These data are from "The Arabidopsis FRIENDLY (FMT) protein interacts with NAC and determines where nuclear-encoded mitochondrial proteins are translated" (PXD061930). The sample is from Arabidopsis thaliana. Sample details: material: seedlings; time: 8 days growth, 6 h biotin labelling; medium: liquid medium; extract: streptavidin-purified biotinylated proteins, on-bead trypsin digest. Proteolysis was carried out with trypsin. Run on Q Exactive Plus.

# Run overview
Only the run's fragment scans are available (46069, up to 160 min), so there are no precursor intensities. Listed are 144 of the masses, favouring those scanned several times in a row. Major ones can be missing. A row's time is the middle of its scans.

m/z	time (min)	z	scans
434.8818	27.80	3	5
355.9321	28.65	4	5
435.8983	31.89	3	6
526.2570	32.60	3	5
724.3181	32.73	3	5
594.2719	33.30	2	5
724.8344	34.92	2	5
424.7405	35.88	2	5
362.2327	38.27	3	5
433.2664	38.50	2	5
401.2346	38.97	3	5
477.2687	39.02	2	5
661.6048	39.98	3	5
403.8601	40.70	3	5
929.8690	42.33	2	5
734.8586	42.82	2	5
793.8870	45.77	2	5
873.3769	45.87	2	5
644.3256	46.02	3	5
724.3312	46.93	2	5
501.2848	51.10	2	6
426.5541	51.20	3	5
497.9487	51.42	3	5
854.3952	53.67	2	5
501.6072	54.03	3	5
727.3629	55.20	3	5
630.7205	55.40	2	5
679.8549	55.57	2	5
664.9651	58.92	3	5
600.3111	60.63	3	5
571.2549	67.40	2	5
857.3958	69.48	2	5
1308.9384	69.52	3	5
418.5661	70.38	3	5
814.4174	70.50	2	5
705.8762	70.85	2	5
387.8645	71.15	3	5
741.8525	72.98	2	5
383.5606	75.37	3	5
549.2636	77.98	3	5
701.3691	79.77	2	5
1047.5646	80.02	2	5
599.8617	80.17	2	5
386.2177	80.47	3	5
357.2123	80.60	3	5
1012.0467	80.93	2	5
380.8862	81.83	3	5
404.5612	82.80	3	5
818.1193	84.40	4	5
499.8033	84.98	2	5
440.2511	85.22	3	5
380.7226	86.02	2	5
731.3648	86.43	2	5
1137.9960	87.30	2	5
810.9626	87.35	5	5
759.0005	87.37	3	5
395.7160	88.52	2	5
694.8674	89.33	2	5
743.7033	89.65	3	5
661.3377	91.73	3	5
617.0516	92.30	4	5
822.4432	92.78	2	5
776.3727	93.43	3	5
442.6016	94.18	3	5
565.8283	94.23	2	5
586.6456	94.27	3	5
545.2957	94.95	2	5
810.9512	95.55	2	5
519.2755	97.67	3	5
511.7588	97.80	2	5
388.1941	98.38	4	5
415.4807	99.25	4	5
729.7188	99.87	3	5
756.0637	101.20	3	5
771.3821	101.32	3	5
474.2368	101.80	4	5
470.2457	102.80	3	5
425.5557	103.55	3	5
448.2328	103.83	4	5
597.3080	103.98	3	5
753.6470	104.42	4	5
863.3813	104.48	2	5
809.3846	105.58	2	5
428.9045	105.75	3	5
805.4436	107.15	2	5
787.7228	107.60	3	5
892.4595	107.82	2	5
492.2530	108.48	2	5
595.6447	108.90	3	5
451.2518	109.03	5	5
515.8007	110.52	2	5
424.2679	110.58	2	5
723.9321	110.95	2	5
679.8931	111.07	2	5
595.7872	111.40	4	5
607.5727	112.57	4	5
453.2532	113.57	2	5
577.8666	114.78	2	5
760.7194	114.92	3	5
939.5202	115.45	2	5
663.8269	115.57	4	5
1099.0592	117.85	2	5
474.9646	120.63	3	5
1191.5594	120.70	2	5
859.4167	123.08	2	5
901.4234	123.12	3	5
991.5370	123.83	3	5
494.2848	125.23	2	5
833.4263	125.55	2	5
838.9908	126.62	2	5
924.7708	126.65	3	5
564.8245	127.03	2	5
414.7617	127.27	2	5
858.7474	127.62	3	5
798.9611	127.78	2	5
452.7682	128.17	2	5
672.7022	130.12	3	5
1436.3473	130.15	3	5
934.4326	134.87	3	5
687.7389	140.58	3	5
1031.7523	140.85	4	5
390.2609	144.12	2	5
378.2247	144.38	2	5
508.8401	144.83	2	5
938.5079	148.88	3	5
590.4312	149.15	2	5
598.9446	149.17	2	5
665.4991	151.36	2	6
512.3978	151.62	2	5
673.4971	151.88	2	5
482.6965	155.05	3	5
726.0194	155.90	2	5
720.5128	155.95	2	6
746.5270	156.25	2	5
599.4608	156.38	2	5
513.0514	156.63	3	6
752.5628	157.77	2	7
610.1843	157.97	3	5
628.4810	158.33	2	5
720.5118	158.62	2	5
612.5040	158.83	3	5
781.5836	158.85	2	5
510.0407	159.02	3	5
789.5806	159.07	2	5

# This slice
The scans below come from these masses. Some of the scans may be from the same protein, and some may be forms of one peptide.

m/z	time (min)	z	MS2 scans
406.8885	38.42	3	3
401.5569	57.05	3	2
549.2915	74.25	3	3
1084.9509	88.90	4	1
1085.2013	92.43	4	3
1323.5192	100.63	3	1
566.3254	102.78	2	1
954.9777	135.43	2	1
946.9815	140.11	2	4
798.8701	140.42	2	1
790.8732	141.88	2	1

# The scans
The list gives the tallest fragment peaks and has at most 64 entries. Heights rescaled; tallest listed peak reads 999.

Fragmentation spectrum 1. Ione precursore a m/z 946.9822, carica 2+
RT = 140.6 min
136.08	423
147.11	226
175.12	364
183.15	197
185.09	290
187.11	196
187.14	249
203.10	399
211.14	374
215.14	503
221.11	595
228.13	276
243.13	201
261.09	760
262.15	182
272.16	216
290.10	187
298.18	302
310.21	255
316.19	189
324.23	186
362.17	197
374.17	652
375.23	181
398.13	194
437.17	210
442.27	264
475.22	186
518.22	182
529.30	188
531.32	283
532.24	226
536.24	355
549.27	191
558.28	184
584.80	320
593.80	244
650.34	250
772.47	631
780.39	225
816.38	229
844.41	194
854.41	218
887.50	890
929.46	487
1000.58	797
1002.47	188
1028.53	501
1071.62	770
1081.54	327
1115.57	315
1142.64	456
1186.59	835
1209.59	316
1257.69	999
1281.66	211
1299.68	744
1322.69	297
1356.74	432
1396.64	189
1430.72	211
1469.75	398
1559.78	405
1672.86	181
Proposed sequence: ALKESN[Deamidated]GDIVSAIMELTT, probability 90%
Source protein: Nascent polypeptide-associated complex subunit alpha-like protein 4 (At4g10480, Q9SZY1)
Peak identities: {"y2-H2O": 203.10, "y2": 221.11, "internal SAI": 272.16, "y3-H2O": 316.19, "internal IME": 374.17, "b4": 442.27, "internal MELT": 475.22, "b5": 529.30, "b11-H2O²⁺": 549.27, "b11²⁺": 558.28, "b12-H2O²⁺": 584.80, "b12²⁺": 593.80, "b13²⁺": 650.34, "b15²⁺": 780.39, "b8": 816.38, "b9": 929.46, "b10": 1028.53, "b11": 1115.57, "b12": 1186.59, "b13-H2O": 1281.66, "b13": 1299.68, "b14": 1430.72, "b15": 1559.78, "b16": 1672.86}

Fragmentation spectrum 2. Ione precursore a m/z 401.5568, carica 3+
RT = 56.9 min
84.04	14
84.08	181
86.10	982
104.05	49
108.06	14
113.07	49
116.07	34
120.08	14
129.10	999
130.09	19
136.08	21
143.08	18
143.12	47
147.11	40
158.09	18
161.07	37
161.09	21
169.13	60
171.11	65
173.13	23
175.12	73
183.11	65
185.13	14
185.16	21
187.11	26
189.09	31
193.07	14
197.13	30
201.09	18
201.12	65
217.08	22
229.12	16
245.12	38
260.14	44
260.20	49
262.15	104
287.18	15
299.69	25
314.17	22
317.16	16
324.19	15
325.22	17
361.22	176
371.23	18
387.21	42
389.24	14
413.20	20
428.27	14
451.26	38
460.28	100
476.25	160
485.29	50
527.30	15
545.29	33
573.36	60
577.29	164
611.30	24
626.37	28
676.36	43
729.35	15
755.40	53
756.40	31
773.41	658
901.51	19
Proposed sequence: LGMKPVTDVSR, probability 99%
Source protein: Nascent polypeptide-associated complex subunit alpha-like protein 4 (At4g10480, Q9SZY1)
Peak identities: {"Imm-K-NH3": 84.08, "Imm-L/I": 86.10, "Imm-M": 104.05, "a2": 143.12, "y1-NH3": 158.09, "internal PV-CO": 169.13, "b2": 171.11, "internal VT-CO": 173.13, "y1": 175.12, "internal VT-H2O": 183.11, "internal VS": 187.11, "internal TD-CO": 189.09, "internal PV": 197.13, "internal VT": 201.12, "internal TD": 217.08, "y2-NH3": 245.12, "internal MK": 260.14, "y2": 262.15, "internal GMK": 317.16, "internal KPV": 325.22, "y3": 361.22, "y7²⁺": 387.21, "internal PVTD": 413.20, "y8²⁺": 451.26, "y4": 476.25, "b5": 527.30, "y10²⁺": 545.29, "y5": 577.29, "b6": 626.37, "y6": 676.36, "y7-H2O": 755.40, "y7": 773.41, "y8": 901.51}

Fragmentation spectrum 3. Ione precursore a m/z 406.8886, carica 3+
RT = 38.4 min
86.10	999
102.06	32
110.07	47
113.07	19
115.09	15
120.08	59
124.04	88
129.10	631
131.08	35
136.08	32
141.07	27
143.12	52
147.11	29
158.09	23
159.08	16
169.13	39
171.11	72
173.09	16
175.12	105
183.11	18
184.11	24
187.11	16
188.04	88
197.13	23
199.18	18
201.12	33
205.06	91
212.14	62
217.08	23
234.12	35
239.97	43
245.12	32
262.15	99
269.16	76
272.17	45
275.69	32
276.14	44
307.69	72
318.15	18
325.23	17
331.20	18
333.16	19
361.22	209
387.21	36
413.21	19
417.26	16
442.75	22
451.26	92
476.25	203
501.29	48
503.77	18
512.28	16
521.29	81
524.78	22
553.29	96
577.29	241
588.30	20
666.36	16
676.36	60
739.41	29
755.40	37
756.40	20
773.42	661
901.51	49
Against scan 2, the neutral mass is about 16.00 Da heavier. Recurring here: scan 2's y3, y4, y5, y6, y7, y7²⁺, y8 and y8²⁺. Shifted by that mass, divided by the ion's charge: that scan's y10²⁺ to 553.29.
Proposed sequence: LGM[Oxidation]KPVTDVSR, probability 99%
Source protein: Nascent polypeptide-associated complex subunit alpha-like protein 4 (At4g10480, Q9SZY1)
Peak identities: {"Imm-L/I": 86.10, "a2": 143.12, "y1-NH3": 158.09, "internal PV-CO": 169.13, "b2": 171.11, "y1": 175.12, "internal VT-H2O": 183.11, "internal VS": 187.11, "internal PV": 197.13, "internal VT": 201.12, "internal GM[Oxidation]": 205.06, "internal TD": 217.08, "y2-NH3": 245.12, "y2": 262.15, "internal M[Oxidation]K": 276.14, "b3": 318.15, "internal KPV": 325.23, "internal GM[Oxidation]K": 333.16, "y3": 361.22, "y7²⁺": 387.21, "internal PVTD": 413.21, "y8²⁺": 451.26, "y4": 476.25, "internal PVTDV": 512.28, "y10-CH4SO²⁺": 521.29, "y9²⁺": 524.78, "y10²⁺": 553.29, "y5": 577.29, "y6": 676.36, "y7-H2O": 755.40, "y7": 773.42, "y8": 901.51}

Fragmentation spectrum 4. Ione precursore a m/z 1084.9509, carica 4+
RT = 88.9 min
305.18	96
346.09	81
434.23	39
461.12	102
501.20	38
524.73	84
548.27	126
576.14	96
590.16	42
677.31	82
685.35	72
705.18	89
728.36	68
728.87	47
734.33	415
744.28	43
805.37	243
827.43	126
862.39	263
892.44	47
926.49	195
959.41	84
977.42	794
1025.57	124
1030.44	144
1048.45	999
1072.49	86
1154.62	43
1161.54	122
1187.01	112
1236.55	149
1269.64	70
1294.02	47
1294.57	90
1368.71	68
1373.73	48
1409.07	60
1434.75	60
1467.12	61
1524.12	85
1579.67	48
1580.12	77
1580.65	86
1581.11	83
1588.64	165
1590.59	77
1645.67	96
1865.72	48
Proposed sequence: LQKENDVVVEDVKDGDEDDDDVDDDDDEIADGAGENEASK, probability 99%
Source protein: Nascent polypeptide-associated complex subunit alpha-like protein 4 (At4g10480, Q9SZY1)
Peak identities: {"y3": 305.18, "internal DDD": 346.09, "y4": 434.23, "internal DDDD": 461.12, "y11²⁺": 524.73, "y5": 548.27, "y6": 677.31, "b6": 728.36, "y7": 734.33, "y8": 805.37, "b7": 827.43, "y9": 862.39, "b16²⁺": 892.44, "b8": 926.49, "y10-H2O": 959.41, "y10": 977.42, "b9": 1025.57, "y11-H2O": 1030.44, "y11": 1048.45, "y12": 1161.54, "b21²⁺": 1187.01, "b22²⁺": 1236.55, "b11": 1269.64, "b12": 1368.71, "b25²⁺": 1409.07, "b27²⁺": 1524.12, "b28-NH3²⁺": 1580.12, "b28²⁺": 1588.64, "y18": 1865.72}

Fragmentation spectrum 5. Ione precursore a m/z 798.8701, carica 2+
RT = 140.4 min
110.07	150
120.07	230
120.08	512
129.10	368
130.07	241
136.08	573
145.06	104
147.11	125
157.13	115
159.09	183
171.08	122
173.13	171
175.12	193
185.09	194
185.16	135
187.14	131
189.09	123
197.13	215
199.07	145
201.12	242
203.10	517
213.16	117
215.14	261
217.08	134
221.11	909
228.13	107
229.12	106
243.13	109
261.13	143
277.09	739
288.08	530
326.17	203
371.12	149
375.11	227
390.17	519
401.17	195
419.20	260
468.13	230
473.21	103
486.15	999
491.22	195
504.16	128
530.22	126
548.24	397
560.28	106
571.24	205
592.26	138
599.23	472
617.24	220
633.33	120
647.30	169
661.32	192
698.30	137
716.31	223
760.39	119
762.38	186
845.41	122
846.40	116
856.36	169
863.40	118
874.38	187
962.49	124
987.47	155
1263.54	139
Proposed sequence: ESN[Deamidated]GDIVSAIM[Oxidation]ELTT, probability 95%
Source protein: Nascent polypeptide-associated complex subunit alpha-like protein 4 (At4g10480, Q9SZY1)
Peak identities: {"y1": 120.07, "a2": 189.09, "b2-H2O": 199.07, "y2-H2O": 203.10, "b2": 217.08, "y2": 221.11, "internal N[Deamidated]GD": 288.08, "b4-H2O": 371.12, "internal SN[Deamidated]GD": 375.11, "internal IM[Oxidation]E": 390.17, "internal N[Deamidated]GDI": 401.17, "internal SAIM[Oxidation]": 419.20, "b5-H2O": 486.15, "internal M[Oxidation]ELT": 491.22, "b5": 504.16, "y5-H2O": 592.26, "b6-H2O": 599.23, "b6": 617.24, "b7-H2O": 698.30, "b7": 716.31, "b9-H2O": 856.36, "b9": 874.38, "y9-H2O": 962.49, "b10": 987.47, "b12": 1263.54}

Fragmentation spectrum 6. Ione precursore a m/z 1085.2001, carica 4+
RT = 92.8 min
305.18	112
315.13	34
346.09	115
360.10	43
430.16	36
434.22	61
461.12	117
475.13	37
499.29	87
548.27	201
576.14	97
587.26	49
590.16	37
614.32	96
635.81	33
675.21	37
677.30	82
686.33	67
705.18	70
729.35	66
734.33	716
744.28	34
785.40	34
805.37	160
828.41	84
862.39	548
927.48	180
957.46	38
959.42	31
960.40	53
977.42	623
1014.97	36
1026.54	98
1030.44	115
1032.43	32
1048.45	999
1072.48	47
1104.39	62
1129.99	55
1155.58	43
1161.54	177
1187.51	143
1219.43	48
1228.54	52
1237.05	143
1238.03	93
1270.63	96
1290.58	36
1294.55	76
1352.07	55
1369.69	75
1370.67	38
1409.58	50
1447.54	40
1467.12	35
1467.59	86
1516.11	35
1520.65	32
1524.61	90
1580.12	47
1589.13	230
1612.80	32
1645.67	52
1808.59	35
Compared with scan 4, the neutral mass is about 1.00 Da heavier. The peaks in common include scan 4's y5, y6, y7, y8, y9, y10, y11 and y12. Moved by the same mass: scan 4's b6 to 729.35, b7 to 828.41, b8 to 927.48, b9 to 1026.54, b11 to 1270.63.
Proposed sequence: LQKEN[Deamidated]DVVVEDVKDGDEDDDDVDDDDDEIADGAGENEASK, probability 98%
Source protein: Nascent polypeptide-associated complex subunit alpha-like protein 4 (At4g10480, Q9SZY1)
Peak identities: {"y3": 305.18, "internal NEA": 315.13, "internal DDD": 346.09, "internal EN[Deamidated]D": 360.10, "internal GENE": 430.16, "y4": 434.22, "internal DDDD": 461.12, "internal DEDD": 475.13, "b4": 499.29, "y5": 548.27, "b5": 614.32, "b11²⁺": 635.81, "y6": 677.30, "b6": 729.35, "y7": 734.33, "y8": 805.37, "b7": 828.41, "y9": 862.39, "b8": 927.48, "b17²⁺": 957.46, "y10-NH3": 960.40, "y10": 977.42, "b18²⁺": 1014.97, "b9": 1026.54, "y11-H2O": 1030.44, "y11": 1048.45, "b19²⁺": 1072.48, "b20²⁺": 1129.99, "b10": 1155.58, "y12": 1161.54, "b21²⁺": 1187.51, "b22-NH3²⁺": 1228.54, "b22²⁺": 1237.05, "b11": 1270.63, "y13": 1290.58, "b23²⁺": 1294.55, "b24²⁺": 1352.07, "b12": 1369.69, "b25²⁺": 1409.58, "b27-NH3²⁺": 1516.11, "b27²⁺": 1524.61, "b28-H2O²⁺": 1580.12, "b28²⁺": 1589.13, "b14": 1612.80, "b29²⁺": 1645.67}

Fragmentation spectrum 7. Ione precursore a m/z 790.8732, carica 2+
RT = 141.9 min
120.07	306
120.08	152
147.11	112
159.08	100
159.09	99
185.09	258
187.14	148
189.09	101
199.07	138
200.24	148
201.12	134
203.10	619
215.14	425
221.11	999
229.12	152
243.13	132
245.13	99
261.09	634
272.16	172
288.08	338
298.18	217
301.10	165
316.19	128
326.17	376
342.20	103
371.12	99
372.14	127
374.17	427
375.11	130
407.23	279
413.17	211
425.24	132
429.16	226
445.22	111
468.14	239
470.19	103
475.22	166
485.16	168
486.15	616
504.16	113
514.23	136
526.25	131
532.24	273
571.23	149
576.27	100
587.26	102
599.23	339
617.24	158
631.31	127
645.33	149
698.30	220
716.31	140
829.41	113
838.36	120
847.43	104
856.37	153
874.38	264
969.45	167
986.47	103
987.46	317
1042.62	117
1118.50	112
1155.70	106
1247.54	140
Against scan 5, this peptide measures about 15.99 Da lighter. Recurring here: scan 5's b5, b6, b7, b9, b10, y1 and y2. Moved by the same mass: that scan's b12 to 1247.54.
Proposed sequence: ESN[Deamidated]GDIVSAIMELTT, probability 95%
Source protein: Nascent polypeptide-associated complex subunit alpha-like protein 4 (At4g10480, Q9SZY1)
Peak identities: {"y1": 120.07, "internal SA": 159.08, "internal LT-CO": 187.14, "a2": 189.09, "b2-H2O": 199.07, "internal DI-CO": 201.12, "y2-H2O": 203.10, "internal LT": 215.14, "y2": 221.11, "internal DI": 229.12, "internal EL": 243.13, "internal IM": 245.13, "internal ME": 261.09, "internal SAI": 272.16, "internal N[Deamidated]GD": 288.08, "y3-H2O": 316.19, "b4-H2O": 371.12, "internal IME": 374.17, "internal SN[Deamidated]GD": 375.11, "internal MELT": 475.22, "b5-H2O": 486.15, "b5": 504.16, "y5-H2O": 576.27, "b6-H2O": 599.23, "b6": 617.24, "b7-H2O": 698.30, "b7": 716.31, "y8-H2O": 847.43, "b9-H2O": 856.37, "b9": 874.38, "b10-H2O": 969.45, "b10": 987.46, "b11": 1118.50, "b12": 1247.54}

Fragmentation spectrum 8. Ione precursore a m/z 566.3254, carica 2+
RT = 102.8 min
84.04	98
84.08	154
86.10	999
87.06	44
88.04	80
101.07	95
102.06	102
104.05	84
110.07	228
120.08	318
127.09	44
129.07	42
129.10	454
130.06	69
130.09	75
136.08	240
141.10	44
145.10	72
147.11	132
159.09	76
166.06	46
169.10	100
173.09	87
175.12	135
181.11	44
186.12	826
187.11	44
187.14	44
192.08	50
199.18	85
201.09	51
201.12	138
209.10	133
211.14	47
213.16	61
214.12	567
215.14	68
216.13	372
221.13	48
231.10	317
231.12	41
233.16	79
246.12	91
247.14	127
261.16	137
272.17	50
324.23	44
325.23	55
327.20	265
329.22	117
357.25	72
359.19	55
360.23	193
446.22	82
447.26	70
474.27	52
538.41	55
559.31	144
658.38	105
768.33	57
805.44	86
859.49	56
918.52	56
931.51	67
Proposed sequence: NVLFVISKPD, probability 99%
Source protein: Nascent polypeptide-associated complex subunit alpha-like protein 4 (At4g10480, Q9SZY1) (or a close relative)
Peak identities: {"Imm-K-NH3": 84.08, "Imm-L/I": 86.10, "a1": 87.06, "Imm-D": 88.04, "Imm-F": 120.08, "a2": 186.12, "internal IS": 201.12, "internal VL": 213.16, "b2": 214.12, "internal SK": 216.13, "y2": 231.10, "internal LF-CO": 233.16, "internal FV": 247.14, "internal LF": 261.16, "b3": 327.20, "internal ISK": 329.22, "y3": 359.19, "internal VLF": 360.23, "y4": 446.22, "internal FVIS": 447.26, "b4": 474.27, "y5": 559.31, "y6": 658.38, "y7": 805.44, "y8": 918.52}

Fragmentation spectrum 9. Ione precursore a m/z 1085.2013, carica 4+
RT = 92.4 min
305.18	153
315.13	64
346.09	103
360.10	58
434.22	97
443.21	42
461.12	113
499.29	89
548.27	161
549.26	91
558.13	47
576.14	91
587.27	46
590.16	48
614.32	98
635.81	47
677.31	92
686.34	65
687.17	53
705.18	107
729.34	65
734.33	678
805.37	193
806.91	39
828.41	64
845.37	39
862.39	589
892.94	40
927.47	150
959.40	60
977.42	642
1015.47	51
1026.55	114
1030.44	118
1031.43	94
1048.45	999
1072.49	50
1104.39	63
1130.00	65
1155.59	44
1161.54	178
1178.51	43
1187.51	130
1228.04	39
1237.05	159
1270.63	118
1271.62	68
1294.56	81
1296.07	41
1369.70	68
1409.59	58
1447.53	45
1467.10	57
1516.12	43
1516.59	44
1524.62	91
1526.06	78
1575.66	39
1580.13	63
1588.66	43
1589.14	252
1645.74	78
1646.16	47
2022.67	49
Same precursor as scan 6 and at about the same time. Shared peaks include that scan's y5, y6, y7, y8, y9, y10, y11 and y12.
Proposed sequence: LQKEN[Deamidated]DVVVEDVKDGDEDDDDVDDDDDEIADGAGENEASK, probability 98%
Source protein: Nascent polypeptide-associated complex subunit alpha-like protein 4 (At4g10480, Q9SZY1)
Peak identities: {"y3": 305.18, "internal NEA": 315.13, "internal DDD": 346.09, "internal EN[Deamidated]D": 360.10, "y4": 434.22, "internal VVED": 443.21, "internal DDDD": 461.12, "b4": 499.29, "y5": 548.27, "b5": 614.32, "b11²⁺": 635.81, "y6": 677.31, "b6": 729.34, "y7": 734.33, "y8": 805.37, "b14²⁺": 806.91, "b7": 828.41, "y9-NH3": 845.37, "y9": 862.39, "b16²⁺": 892.94, "b8": 927.47, "y10-H2O": 959.40, "y10": 977.42, "b9": 1026.55, "y11-H2O": 1030.44, "y11-NH3": 1031.43, "y11": 1048.45, "b19²⁺": 1072.49, "b20²⁺": 1130.00, "b10": 1155.59, "y12": 1161.54, "b21-H2O²⁺": 1178.51, "b21²⁺": 1187.51, "b22-H2O²⁺": 1228.04, "b22²⁺": 1237.05, "b11": 1270.63, "b23²⁺": 1294.56, "b12": 1369.70, "b25²⁺": 1409.59, "b26²⁺": 1467.10, "b27-NH3²⁺": 1516.12, "b27²⁺": 1524.62, "y29-NH3²⁺": 1526.06, "b28-H2O²⁺": 1580.13, "b28²⁺": 1589.14}

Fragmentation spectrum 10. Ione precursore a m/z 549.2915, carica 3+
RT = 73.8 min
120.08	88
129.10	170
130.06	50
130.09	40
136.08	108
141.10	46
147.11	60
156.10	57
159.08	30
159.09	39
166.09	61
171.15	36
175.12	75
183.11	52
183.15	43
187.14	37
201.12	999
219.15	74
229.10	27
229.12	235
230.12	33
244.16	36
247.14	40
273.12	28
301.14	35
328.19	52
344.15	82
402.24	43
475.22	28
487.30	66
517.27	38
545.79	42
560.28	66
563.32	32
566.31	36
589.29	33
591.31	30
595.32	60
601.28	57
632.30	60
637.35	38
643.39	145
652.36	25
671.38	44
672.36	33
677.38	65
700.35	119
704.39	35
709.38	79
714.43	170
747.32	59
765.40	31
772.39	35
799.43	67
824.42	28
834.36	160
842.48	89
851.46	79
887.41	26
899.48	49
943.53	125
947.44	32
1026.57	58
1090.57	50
Proposed sequence: DIDLVM[Oxidation]TQAGVSRPK, probability 99%
Source protein: Nascent polypeptide-associated complex subunit alpha-like protein 4 (At4g10480, Q9SZY1)
Peak identities: {"y1-H2O": 129.10, "y1-NH3": 130.09, "y1": 147.11, "a2": 201.12, "b2": 229.12, "y2": 244.16, "b3": 344.15, "internal DLVM[Oxidation]": 475.22, "y4": 487.30, "y10²⁺": 545.79, "y11-CH4SO²⁺": 563.32, "y11²⁺": 595.32, "y6": 643.39, "y13-CH4SO²⁺": 677.38, "y13²⁺": 709.38, "y7": 714.43, "y8": 842.48, "y9": 943.53, "y10-CH4SO": 1026.57, "y10": 1090.57}

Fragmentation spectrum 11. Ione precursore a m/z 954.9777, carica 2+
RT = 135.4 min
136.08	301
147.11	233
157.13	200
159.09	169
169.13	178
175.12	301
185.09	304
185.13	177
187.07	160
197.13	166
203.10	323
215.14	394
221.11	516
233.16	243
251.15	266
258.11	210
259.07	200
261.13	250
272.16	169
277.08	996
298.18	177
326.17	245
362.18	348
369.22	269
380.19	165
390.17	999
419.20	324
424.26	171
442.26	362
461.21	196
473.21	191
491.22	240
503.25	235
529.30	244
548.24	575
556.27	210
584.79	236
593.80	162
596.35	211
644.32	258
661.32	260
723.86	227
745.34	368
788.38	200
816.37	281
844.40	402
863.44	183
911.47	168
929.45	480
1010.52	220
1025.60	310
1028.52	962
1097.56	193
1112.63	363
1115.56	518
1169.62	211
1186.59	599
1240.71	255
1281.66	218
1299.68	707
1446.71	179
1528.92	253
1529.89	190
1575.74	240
Relative to scan 1, the neutral mass is about 15.99 Da heavier. Recurring here: that scan's b8, b9, b10, b11, b12, b12²⁺, b13 and y2. Moved by the same mass, divided by the ion's charge: that scan's b14 to 1446.71, b15 to 1575.74, b15²⁺ to 788.38.
Proposed sequence: ALKESN[Deamidated]GDIVSAIM[Oxidation]ELTT, probability 99%
Source protein: Nascent polypeptide-associated complex subunit alpha-like protein 4 (At4g10480, Q9SZY1)
Peak identities: {"a2": 157.13, "b2": 185.13, "y2-H2O": 203.10, "y2": 221.11, "internal IM[Oxidation]E": 390.17, "internal SAIM[Oxidation]": 419.20, "b4-H2O": 424.26, "b4": 442.26, "internal AIM[Oxidation]E": 461.21, "internal M[Oxidation]ELT": 491.22, "internal IM[Oxidation]EL": 503.25, "b5": 529.30, "b12-H2O²⁺": 584.79, "b12²⁺": 593.80, "b6": 644.32, "b14²⁺": 723.86, "b15²⁺": 788.38, "b8": 816.37, "b9": 929.45, "b10-H2O": 1010.52, "b10": 1028.52, "b11": 1115.56, "b12": 1186.59, "b13-H2O": 1281.66, "b13": 1299.68, "b14": 1446.71, "b15": 1575.74}

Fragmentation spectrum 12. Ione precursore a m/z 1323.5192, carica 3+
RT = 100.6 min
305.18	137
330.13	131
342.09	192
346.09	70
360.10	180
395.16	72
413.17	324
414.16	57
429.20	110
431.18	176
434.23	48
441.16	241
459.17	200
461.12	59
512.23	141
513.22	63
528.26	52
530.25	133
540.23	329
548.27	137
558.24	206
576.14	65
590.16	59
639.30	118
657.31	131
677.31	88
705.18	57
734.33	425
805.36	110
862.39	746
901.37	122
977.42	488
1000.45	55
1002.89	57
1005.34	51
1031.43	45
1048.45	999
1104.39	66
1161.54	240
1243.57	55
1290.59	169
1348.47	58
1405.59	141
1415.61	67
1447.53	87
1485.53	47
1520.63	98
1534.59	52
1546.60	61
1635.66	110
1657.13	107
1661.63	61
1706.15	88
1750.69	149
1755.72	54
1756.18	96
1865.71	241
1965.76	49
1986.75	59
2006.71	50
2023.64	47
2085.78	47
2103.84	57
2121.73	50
Compared with scan 6, this peptide measures about 369.24 Da lighter. Shared peaks include scan 6's y6, y7, y8, y9, y10, y11, y12 and y13. Moved by the same mass: scan 6's b6 to 360.10 (b3 here), b7 to 459.17 (b4 here), b8 to 558.24 (b5 here), b9 to 657.31 (b6 here), b11 to 901.37 (b8 here).
Proposed sequence: EN[Deamidated]DVVVEDVKDGDEDDDDVDDDDDEIADGAGENEASK, probability 95%
Source protein: Nascent polypeptide-associated complex subunit alpha-like protein 4 (At4g10480, Q9SZY1)
Peak identities: {"y3": 305.18, "internal N[Deamidated]DV": 330.13, "b3-H2O": 342.09, "internal DDD": 346.09, "b3": 360.10, "internal N[Deamidated]DVV": 429.20, "a4": 431.18, "y4": 434.23, "b4-H2O": 441.16, "b4": 459.17, "internal DDDD": 461.12, "y5-H2O": 530.25, "b5-H2O": 540.23, "y5": 548.27, "b5": 558.24, "b6-H2O": 639.30, "b6": 657.31, "y6": 677.31, "y7": 734.33, "y8": 805.36, "y9": 862.39, "b8": 901.37, "y10": 977.42, "b9": 1000.45, "b18²⁺": 1002.89, "y11-NH3": 1031.43, "y11": 1048.45, "y12": 1161.54, "b11": 1243.57, "y13": 1290.59, "y14": 1405.59, "b13": 1415.61, "y15": 1520.63, "y29²⁺": 1534.59, "y16": 1635.66, "y32²⁺": 1706.15, "y17": 1750.69, "y18": 1865.71, "b18-H2O": 1986.75, "b19": 2103.84}

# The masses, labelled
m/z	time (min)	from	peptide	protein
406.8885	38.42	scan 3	LGM[Oxidation]KPVTDVSR	At4g10480
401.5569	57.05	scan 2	LGMKPVTDVSR	At4g10480
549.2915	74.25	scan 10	DIDLVM[Oxidation]TQAGVSRPK	At4g10480
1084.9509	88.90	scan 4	LQKENDVVVEDVKDGDEDDDDVDDDDDEIADGAGENEASK	At4g10480
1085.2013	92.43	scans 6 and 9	LQKEN[Deamidated]DVVVEDVKDGDEDDDDVDDDDDEIADGAGENEASK	At4g10480
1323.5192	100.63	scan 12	EN[Deamidated]DVVVEDVKDGDEDDDDVDDDDDEIADGAGENEASK	At4g10480
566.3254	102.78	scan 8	NVLFVISKPD	At4g10480 (or a close relative)
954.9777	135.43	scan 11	ALKESN[Deamidated]GDIVSAIM[Oxidation]ELTT	At4g10480
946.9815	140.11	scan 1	ALKESN[Deamidated]GDIVSAIMELTT	At4g10480
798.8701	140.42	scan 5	ESN[Deamidated]GDIVSAIM[Oxidation]ELTT	At4g10480
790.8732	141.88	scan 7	ESN[Deamidated]GDIVSAIMELTT	At4g10480

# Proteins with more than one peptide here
- Scans 1, 2, 3, 4, 5, 6, 7, 8, 9, 10, 11 and 12: 7 peptides of Nascent polypeptide-associated complex subunit alpha-like protein 4 (At4g10480, Q9SZY1). These scans cover residues 24-63, 78-88, 96-105, 177-191 and 195-212 of its 212 residues. 1 of the peptides could also come from a close relative.